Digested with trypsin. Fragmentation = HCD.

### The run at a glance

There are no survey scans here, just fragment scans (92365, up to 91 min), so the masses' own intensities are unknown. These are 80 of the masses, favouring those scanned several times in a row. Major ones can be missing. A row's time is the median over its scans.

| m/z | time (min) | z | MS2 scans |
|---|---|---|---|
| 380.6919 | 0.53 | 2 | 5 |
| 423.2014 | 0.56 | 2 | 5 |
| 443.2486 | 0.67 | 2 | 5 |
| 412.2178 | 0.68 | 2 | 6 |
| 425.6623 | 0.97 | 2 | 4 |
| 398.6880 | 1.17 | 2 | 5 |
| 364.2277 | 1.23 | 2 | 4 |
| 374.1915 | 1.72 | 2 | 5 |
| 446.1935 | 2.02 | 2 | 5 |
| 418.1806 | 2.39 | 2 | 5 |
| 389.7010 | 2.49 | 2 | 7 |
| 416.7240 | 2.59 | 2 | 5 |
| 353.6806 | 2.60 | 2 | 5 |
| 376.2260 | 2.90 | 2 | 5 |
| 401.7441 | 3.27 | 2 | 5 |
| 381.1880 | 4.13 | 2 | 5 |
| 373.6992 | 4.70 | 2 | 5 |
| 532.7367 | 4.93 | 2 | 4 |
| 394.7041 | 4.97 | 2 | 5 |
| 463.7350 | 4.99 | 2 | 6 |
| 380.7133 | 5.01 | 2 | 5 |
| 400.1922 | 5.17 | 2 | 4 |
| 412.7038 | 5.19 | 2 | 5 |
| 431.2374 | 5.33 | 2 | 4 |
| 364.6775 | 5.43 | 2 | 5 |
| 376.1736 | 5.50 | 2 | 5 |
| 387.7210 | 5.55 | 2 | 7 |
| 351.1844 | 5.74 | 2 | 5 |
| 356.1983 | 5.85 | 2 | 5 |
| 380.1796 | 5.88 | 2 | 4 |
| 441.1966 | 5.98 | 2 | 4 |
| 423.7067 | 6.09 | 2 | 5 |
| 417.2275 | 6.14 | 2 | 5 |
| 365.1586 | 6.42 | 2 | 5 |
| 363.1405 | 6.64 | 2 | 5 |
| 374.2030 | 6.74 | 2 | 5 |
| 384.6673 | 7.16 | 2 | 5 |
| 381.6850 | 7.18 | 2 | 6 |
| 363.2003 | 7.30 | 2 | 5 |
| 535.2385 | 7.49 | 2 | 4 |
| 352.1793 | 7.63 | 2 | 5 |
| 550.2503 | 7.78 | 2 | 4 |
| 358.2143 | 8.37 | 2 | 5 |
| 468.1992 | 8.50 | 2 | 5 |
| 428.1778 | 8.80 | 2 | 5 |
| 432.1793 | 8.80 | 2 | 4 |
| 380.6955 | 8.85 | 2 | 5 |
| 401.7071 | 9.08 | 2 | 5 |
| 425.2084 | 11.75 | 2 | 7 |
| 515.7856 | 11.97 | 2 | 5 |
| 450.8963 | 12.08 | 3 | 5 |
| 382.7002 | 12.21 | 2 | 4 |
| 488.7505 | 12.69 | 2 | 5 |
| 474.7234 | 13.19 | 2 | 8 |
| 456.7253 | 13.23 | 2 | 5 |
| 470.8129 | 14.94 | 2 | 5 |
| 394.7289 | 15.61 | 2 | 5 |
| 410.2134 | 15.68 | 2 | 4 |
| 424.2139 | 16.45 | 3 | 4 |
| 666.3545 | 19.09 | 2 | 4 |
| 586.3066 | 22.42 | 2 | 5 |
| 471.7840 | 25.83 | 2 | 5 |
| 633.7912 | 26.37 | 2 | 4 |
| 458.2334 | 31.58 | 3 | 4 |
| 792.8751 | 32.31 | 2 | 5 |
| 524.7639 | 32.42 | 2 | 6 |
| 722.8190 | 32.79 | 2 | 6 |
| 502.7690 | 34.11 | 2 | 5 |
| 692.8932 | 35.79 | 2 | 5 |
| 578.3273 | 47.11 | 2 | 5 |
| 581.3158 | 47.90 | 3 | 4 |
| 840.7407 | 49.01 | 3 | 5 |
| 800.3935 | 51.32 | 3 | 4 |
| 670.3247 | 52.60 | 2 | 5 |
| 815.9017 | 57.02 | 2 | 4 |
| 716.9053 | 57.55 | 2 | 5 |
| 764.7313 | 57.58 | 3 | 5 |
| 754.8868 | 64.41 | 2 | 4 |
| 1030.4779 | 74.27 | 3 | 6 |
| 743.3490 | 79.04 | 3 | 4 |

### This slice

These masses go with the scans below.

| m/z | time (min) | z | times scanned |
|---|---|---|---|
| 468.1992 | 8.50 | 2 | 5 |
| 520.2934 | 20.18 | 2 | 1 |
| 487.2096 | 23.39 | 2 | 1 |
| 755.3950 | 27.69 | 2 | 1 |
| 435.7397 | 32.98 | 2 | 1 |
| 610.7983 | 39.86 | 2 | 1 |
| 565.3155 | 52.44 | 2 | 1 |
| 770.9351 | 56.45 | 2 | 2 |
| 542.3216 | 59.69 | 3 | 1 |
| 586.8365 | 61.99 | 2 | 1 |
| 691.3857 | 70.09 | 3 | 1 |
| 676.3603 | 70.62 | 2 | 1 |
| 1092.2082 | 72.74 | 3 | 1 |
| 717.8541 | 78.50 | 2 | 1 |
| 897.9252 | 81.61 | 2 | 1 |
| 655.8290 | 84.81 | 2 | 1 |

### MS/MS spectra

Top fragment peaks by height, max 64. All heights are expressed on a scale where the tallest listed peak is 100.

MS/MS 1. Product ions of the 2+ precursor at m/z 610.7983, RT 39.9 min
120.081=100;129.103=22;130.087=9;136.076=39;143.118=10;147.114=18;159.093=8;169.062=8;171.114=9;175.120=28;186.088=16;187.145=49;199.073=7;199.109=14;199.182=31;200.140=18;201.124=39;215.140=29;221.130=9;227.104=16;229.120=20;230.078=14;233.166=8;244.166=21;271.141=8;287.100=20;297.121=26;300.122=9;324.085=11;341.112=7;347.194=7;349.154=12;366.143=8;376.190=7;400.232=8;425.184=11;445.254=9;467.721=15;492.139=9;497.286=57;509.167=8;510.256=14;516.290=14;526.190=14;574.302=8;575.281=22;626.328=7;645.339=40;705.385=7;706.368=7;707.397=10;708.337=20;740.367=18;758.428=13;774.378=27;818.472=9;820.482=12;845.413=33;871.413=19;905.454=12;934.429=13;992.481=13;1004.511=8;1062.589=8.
Peptide: DLFAEEAAAQR - 99%
Matched peaks:
y1: 175.120
y4: 445.254
y5: 516.290
y6: 645.339
y7: 774.378
y8: 845.413
y9: 992.481
b2: 229.120
b3: 376.190
a2: 201.124
internal-AAQ: 271.141
F immonium: 120.081

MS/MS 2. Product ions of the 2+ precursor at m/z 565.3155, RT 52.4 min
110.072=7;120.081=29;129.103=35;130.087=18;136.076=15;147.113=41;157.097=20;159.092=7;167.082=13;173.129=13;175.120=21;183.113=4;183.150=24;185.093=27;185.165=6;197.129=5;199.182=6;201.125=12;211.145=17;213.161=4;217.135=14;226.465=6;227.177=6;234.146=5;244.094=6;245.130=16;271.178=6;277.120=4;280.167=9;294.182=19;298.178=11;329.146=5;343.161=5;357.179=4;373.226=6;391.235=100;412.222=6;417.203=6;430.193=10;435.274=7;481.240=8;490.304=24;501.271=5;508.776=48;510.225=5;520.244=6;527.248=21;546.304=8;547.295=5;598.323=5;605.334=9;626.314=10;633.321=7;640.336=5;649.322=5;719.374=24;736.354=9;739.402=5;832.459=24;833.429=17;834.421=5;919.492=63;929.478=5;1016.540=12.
Peptide: LPSLNDVPFK - 99%
Matched peaks:
y1: 147.113
y2: 294.182
y3: 391.235
y4: 490.304
y5: 605.334
y6: 719.374
y7: 832.459
y8: 919.492
y9: 1016.540
y9²⁺: 508.776
b2: 211.145
b3: 298.178
b6: 640.336
b7: 739.402
y1-H2O: 129.103
y1-NH3: 130.087
y3-H2O: 373.226
b3-H2O: 280.167
a2: 183.150
internal-PS-CO: 157.097
internal-PS-H2O: 167.082
internal-SL-CO: 173.129
internal-SL-H2O: 183.113
internal-PS: 185.093
internal-VP: 197.129
internal-SL: 201.125
internal-PF-CO: 217.135
internal-PF: 245.130
internal-NDV: 329.146
internal-LND: 343.161
internal-PSLN: 412.222
internal-SLND: 430.193
internal-PSLND: 527.248
internal-PSLNDV: 626.314
F immonium: 120.081

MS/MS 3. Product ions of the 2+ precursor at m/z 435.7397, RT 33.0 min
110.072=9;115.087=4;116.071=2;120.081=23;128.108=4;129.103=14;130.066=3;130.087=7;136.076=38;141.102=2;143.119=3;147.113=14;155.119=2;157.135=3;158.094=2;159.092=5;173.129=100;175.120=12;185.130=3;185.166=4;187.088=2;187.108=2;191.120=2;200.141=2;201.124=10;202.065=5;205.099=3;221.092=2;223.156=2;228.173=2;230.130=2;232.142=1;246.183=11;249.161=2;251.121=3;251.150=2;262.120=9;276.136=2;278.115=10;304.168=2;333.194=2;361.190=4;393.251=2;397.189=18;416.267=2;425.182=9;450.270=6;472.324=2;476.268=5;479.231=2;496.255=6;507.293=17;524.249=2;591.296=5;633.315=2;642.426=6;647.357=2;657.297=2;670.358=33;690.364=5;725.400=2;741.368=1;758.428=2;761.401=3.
Peptide: SLYGGFVK - 98%
Matched peaks:
y1: 147.113
y2: 246.183
y3: 393.251
y4: 450.270
y5: 507.293
y6: 670.358
b2: 201.124
y1-H2O: 129.103
y1-NH3: 130.087
y2-H2O: 228.173
a2: 173.129
internal-GF: 205.099
internal-YG: 221.092
internal-GGF: 262.120
internal-YGG: 278.115
internal-GFV: 304.168
internal-GGFV: 361.190
internal-YGGF: 425.182
F immonium: 120.081
Y immonium: 136.076

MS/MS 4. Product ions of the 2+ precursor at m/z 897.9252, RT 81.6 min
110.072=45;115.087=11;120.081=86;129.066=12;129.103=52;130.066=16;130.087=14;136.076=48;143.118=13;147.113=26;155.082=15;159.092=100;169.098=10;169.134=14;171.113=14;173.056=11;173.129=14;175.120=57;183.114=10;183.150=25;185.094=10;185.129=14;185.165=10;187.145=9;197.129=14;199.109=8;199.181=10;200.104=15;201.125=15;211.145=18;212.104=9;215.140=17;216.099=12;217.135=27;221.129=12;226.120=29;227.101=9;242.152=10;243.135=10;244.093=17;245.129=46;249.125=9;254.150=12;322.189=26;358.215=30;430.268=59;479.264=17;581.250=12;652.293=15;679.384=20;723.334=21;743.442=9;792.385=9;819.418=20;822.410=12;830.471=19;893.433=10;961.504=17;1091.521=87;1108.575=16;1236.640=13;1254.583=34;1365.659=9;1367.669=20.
Peptide: DGAWEQFMSALEPSVK - 99%
Matched peaks:
y1: 147.113
y4: 430.268
y7: 743.442
y8: 830.471
y9: 961.504
y10: 1108.575
y11: 1236.640
y12: 1365.659
b2: 173.056
b3: 244.093
y1-H2O: 129.103
y1-NH3: 130.087
a3: 216.099
F immonium: 120.081
W immonium: 159.092

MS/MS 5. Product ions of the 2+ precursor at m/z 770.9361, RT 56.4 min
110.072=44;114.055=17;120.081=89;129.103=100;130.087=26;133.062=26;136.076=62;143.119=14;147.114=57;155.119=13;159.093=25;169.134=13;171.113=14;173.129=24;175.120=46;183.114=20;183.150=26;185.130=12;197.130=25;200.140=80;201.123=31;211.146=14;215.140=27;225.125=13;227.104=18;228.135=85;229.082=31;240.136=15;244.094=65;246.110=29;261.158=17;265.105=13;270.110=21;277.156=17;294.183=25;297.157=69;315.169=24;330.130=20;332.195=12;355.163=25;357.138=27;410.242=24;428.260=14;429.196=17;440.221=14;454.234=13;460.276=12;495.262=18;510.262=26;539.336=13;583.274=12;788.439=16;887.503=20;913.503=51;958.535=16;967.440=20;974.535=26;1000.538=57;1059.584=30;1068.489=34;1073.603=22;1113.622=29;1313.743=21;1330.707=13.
Peptide: NLSLLSPEQVELAK - 99%
Matched peaks:
y1: 147.114
y4: 460.276
y8: 913.503
y9: 1000.538
y10: 1113.622
y12: 1313.743
b2: 228.135
b3: 315.169
y1-H2O: 129.103
y1-NH3: 130.087
y2-NH3: 201.123
b3-H2O: 297.157
b4-H2O: 410.242
a2: 200.140
internal-PEQ: 355.163
internal-PEQV: 454.234
internal-PEQVE: 583.274

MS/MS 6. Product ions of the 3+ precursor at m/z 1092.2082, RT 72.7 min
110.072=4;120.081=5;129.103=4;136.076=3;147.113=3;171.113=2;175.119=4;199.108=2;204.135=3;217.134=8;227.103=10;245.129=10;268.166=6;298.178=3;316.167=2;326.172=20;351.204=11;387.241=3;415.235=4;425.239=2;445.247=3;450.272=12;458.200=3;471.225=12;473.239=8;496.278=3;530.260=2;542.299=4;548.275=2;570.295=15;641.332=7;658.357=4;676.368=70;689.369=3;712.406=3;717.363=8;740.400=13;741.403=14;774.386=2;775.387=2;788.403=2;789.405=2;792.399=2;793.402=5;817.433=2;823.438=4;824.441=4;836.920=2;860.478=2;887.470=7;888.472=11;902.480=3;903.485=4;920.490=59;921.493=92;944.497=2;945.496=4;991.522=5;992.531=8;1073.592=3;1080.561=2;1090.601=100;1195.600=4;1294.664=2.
Peptide: GERDGNEYLINLIDSPGHVDFSSEVTAALR - 60%
Matched peaks:
y1: 175.119
y10: 1080.561
y11: 1195.600
y12: 1294.664
y15²⁺: 793.402
y16²⁺: 836.920
b4: 458.200
H immonium: 110.072
F immonium: 120.081
Y immonium: 136.076

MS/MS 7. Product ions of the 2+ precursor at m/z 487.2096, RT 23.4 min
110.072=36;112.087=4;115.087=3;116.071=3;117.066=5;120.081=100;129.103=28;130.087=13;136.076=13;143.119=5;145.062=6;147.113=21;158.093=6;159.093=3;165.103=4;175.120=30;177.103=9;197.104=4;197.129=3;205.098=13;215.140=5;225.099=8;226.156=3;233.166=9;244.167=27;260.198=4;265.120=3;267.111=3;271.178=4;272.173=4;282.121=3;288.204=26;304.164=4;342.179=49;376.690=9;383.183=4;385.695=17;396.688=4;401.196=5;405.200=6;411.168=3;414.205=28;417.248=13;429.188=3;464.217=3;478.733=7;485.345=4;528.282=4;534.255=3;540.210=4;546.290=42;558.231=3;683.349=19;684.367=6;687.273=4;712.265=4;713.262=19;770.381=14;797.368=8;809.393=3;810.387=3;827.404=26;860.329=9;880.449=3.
Peptide: unassigned

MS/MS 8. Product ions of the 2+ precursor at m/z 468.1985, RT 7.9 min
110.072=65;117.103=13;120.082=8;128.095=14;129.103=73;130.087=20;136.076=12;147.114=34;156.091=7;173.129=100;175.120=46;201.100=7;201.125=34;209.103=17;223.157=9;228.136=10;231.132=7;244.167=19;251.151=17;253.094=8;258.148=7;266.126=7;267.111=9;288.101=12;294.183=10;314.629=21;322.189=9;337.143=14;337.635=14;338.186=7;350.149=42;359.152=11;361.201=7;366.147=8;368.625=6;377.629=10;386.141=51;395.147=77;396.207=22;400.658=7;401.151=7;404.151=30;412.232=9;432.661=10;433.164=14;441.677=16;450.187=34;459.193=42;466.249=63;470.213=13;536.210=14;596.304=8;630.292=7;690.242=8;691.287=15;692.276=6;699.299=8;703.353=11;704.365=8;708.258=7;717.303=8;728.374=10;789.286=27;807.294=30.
Peptide: no confident match

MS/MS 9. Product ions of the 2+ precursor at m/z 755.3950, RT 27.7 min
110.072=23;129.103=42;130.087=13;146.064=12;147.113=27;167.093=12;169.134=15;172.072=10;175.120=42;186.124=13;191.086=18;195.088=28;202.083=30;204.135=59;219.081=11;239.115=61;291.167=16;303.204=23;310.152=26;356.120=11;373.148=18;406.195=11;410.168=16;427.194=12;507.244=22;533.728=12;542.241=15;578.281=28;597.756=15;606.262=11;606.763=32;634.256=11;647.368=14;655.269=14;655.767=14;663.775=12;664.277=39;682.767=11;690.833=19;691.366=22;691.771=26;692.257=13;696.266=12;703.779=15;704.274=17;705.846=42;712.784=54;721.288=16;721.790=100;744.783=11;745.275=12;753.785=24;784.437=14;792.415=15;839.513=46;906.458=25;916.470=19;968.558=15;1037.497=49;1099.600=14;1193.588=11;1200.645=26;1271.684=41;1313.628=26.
Peptide: THATMEPVVIAANR - 45% / THATMEPVVLAANR - 45%
These differ only by I and L, which have the same mass.
Matched peaks, assuming the first:
y1: 175.120
y8: 839.513
y9: 968.558
y10: 1099.600
y11: 1200.645
y12: 1271.684
b2: 239.115
b3: 310.152
b5: 542.241
H immonium: 110.072
Likely co-fragmented peptide: SNNGVMNTLATDGSK (2+, m/z 754.86): y1 147.113, b2 202.083, y3 291.167, b4 373.148, y4 406.195, y5 507.244, y6 578.281, y7 691.366, y8 792.415, y9 906.458, y10 1037.497, y12 1193.588

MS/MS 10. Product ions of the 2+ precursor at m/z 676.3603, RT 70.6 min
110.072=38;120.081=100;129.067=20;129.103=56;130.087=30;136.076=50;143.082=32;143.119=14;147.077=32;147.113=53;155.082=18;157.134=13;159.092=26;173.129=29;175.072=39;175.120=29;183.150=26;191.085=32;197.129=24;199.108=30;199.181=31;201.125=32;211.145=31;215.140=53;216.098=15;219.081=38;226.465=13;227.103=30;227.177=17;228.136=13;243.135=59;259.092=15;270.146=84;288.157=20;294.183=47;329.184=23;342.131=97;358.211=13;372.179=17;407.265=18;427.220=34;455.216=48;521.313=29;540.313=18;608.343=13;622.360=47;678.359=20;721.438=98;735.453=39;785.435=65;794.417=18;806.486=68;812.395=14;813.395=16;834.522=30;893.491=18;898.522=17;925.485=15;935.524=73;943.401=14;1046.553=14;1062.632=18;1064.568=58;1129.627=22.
Peptide: SSLEEALTNIFK - 99%
Matched peaks:
y1: 147.113
y2: 294.183
y3: 407.265
y4: 521.313
y5: 622.360
y7: 806.486
y8: 935.524
y9: 1064.568
b2: 175.072
b3: 288.157
y1-H2O: 129.103
y1-NH3: 130.087
y9-H2O: 1046.553
b3-H2O: 270.146
b8-H2O: 813.395
a2: 147.077
internal-LTN: 329.184
internal-LEE: 372.179
F immonium: 120.081

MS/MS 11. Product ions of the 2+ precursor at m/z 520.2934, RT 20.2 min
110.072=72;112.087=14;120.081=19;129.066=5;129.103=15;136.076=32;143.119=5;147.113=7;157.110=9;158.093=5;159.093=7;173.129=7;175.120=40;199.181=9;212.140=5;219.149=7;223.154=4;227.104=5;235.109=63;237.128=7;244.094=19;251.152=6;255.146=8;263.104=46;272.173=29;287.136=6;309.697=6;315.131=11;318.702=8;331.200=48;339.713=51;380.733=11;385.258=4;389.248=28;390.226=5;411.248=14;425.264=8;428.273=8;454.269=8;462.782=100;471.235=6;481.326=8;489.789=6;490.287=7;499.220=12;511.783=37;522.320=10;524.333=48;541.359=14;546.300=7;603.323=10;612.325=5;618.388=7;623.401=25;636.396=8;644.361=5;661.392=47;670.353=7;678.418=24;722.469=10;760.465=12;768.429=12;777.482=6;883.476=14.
Peptide: DFVHLRPR - 99%
Matched peaks:
y1: 175.120
y2: 272.173
y3: 428.273
y4: 541.359
y5: 678.418
y5²⁺: 339.713
y6: 777.482
y6²⁺: 389.248
y7²⁺: 462.782
b2: 263.104
y1-H2O: 157.110
y1-NH3: 158.093
y2-NH3: 255.146
y3-NH3: 411.248
y4-NH3: 524.333
y5-NH3: 661.392
y5-NH3²⁺: 331.200
y6-NH3: 760.465
y6-NH3²⁺: 380.733
y7-NH3²⁺: 454.269
a2: 235.109
p-NH3²⁺: 511.783
internal-HL-CO: 223.154
internal-HL: 251.152
H immonium: 110.072
R-NH3 immonium: 112.087
F immonium: 120.081
Likely co-fragmented peptide: AGDAVVVLHR (2+, m/z 518.80): b2 129.066, b3 244.094, b4 315.131, y3 425.264, y5 623.401, y6 722.469

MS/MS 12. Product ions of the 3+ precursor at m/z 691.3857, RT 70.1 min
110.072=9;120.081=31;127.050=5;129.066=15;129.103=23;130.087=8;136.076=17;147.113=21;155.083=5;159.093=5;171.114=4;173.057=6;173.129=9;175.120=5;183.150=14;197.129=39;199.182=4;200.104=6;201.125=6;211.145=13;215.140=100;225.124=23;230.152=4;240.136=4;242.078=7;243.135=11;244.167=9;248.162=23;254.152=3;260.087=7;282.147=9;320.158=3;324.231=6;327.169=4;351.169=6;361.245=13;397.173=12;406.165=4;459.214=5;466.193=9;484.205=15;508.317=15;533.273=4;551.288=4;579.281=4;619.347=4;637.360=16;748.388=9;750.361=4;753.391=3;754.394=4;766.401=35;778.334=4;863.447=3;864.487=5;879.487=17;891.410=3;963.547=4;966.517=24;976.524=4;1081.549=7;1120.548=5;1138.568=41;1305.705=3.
Peptide: GSIPLLWDQVVDLTYKPK - 80%
Matched peaks:
y1: 147.113
y2: 244.167
y7: 864.487
y8: 963.547
y11: 1305.705
y1-H2O: 129.103
y1-NH3: 130.087
y5-NH3: 619.347
b2-H2O: 127.050
b3-H2O: 240.136
a3: 230.152
Y immonium: 136.076
W immonium: 159.093

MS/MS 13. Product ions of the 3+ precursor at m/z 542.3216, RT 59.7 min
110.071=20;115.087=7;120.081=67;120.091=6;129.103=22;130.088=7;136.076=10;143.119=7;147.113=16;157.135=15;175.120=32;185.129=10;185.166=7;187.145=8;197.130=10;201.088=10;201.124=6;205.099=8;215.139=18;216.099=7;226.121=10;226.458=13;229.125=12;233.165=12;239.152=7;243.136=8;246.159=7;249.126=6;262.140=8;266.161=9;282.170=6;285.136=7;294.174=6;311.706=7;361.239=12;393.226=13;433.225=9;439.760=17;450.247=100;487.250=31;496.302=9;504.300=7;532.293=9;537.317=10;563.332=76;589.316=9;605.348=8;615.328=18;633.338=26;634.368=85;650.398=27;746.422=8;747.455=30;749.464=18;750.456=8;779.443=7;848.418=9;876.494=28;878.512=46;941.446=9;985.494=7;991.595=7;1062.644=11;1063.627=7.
Peptide: KHGLTLVELALGFAR - 99%
Matched peaks:
y1: 175.120
y2: 246.159
y3: 393.226
y4: 450.247
y5: 563.332
y5²⁺: 282.170
y6: 634.368
y7: 747.455
y8: 876.494
b2: 266.161
b5: 537.317
b6: 650.398
b7: 749.464
b8: 878.512
b8²⁺: 439.760
b9: 991.595
b9²⁺: 496.302
b10: 1062.644
y4-NH3: 433.225
internal-LA-CO: 157.135
internal-LA: 185.129
internal-LT-CO: 187.145
internal-LT-H2O: 197.130
internal-GF: 205.099
internal-LT: 215.139
internal-EL: 243.136
H immonium: 110.071
F immonium: 120.081

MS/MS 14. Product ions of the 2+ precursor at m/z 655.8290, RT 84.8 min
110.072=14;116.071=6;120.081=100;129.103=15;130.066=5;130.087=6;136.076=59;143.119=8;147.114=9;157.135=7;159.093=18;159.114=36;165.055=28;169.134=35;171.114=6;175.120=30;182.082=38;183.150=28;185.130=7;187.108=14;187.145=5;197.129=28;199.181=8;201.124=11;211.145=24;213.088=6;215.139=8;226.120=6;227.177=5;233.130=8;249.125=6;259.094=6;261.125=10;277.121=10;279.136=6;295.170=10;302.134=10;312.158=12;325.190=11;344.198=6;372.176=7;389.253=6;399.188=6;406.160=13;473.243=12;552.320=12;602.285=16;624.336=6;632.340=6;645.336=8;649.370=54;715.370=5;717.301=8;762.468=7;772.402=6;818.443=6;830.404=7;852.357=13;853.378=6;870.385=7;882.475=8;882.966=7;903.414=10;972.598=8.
Peptide: SVDPVFEELLY - 99%
Matched peaks:
y1: 182.082
y2: 295.170
b2: 187.108
b3: 302.134
b4: 399.188
b6: 645.336
b8: 903.414
a2: 159.114
internal-VDP: 312.158
internal-PVF: 344.198
internal-EEL: 372.176
internal-FEE: 406.160
internal-PVFE: 473.243
internal-PVFEE: 602.285
internal-PVFEEL: 715.370
F immonium: 120.081
Y immonium: 136.076

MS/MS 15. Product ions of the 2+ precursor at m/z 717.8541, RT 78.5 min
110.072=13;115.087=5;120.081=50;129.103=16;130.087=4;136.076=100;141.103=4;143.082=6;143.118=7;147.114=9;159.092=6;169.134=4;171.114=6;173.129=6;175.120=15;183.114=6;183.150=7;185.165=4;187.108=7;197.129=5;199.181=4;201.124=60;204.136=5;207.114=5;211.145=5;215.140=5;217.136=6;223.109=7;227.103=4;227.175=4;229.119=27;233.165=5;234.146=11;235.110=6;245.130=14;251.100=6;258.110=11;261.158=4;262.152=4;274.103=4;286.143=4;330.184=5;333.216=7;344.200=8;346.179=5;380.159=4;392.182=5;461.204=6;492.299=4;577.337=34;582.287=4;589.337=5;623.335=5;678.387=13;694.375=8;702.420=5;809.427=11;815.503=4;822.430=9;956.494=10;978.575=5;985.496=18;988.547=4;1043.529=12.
Peptide: DLYSFMTPFVSK - 99%
Matched peaks:
y1: 147.114
y2: 234.146
y3: 333.216
y5: 577.337
y6: 678.387
y7: 809.427
y8: 956.494
y9: 1043.529
b2: 229.119
b3: 392.182
y1-H2O: 129.103
y1-NH3: 130.087
b4-H2O: 461.204
a2: 201.124
internal-VS: 187.108
internal-SF-CO: 207.114
internal-PF-CO: 217.136
internal-SF: 235.110
internal-PF: 245.130
internal-PFV: 344.200
internal-TPF: 346.179
F immonium: 120.081
Y immonium: 136.076

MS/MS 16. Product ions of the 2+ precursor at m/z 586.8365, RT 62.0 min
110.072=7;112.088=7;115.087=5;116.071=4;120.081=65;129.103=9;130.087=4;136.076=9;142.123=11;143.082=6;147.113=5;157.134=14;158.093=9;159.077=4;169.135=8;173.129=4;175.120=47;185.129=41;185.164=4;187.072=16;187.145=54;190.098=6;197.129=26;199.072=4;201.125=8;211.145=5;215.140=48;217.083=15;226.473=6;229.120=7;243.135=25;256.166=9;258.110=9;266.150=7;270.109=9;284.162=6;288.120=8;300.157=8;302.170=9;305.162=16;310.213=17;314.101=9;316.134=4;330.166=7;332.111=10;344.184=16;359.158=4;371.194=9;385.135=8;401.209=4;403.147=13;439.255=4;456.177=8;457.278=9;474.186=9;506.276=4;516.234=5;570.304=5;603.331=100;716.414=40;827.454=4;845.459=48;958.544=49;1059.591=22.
Peptide: ITLELPMSLR - 98%
Matched peaks:
y1: 175.120
y4: 506.276
y5: 603.331
y5²⁺: 302.170
y6: 716.414
y7: 845.459
y8: 958.544
y9: 1059.591
b2: 215.140
y1-NH3: 158.093
y7-H2O: 827.454
b2-H2O: 197.129
b3-H2O: 310.213
b4-H2O: 439.255
a2: 187.145
internal-SL-CO: 173.129
internal-SL: 201.125
internal-LP: 211.145
internal-LE: 243.135
internal-PMS: 316.134
internal-TLE: 344.184
R-NH3 immonium: 112.088

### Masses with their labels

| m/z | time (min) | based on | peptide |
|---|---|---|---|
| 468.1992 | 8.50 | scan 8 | unassigned |
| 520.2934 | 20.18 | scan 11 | DFVHLRPR |
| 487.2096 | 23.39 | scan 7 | unassigned |
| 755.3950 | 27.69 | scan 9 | THATMEPVVIAANR (I or L uncertain) |
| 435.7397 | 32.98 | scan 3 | SLYGGFVK |
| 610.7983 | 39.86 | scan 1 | DLFAEEAAAQR |
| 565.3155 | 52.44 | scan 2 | LPSLNDVPFK |
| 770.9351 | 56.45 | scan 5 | NLSLLSPEQVELAK |
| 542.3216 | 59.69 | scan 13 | KHGLTLVELALGFAR |
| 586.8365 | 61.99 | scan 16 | ITLELPMSLR |
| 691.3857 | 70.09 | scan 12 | GSIPLLWDQVVDLTYKPK (uncertain) |
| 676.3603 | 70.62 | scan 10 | SSLEEALTNIFK |
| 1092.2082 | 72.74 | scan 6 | GERDGNEYLINLIDSPGHVDFSSEVTAALR (uncertain) |
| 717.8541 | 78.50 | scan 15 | DLYSFMTPFVSK |
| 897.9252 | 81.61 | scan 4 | DGAWEQFMSALEPSVK |
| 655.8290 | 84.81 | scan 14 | SVDPVFEELLY |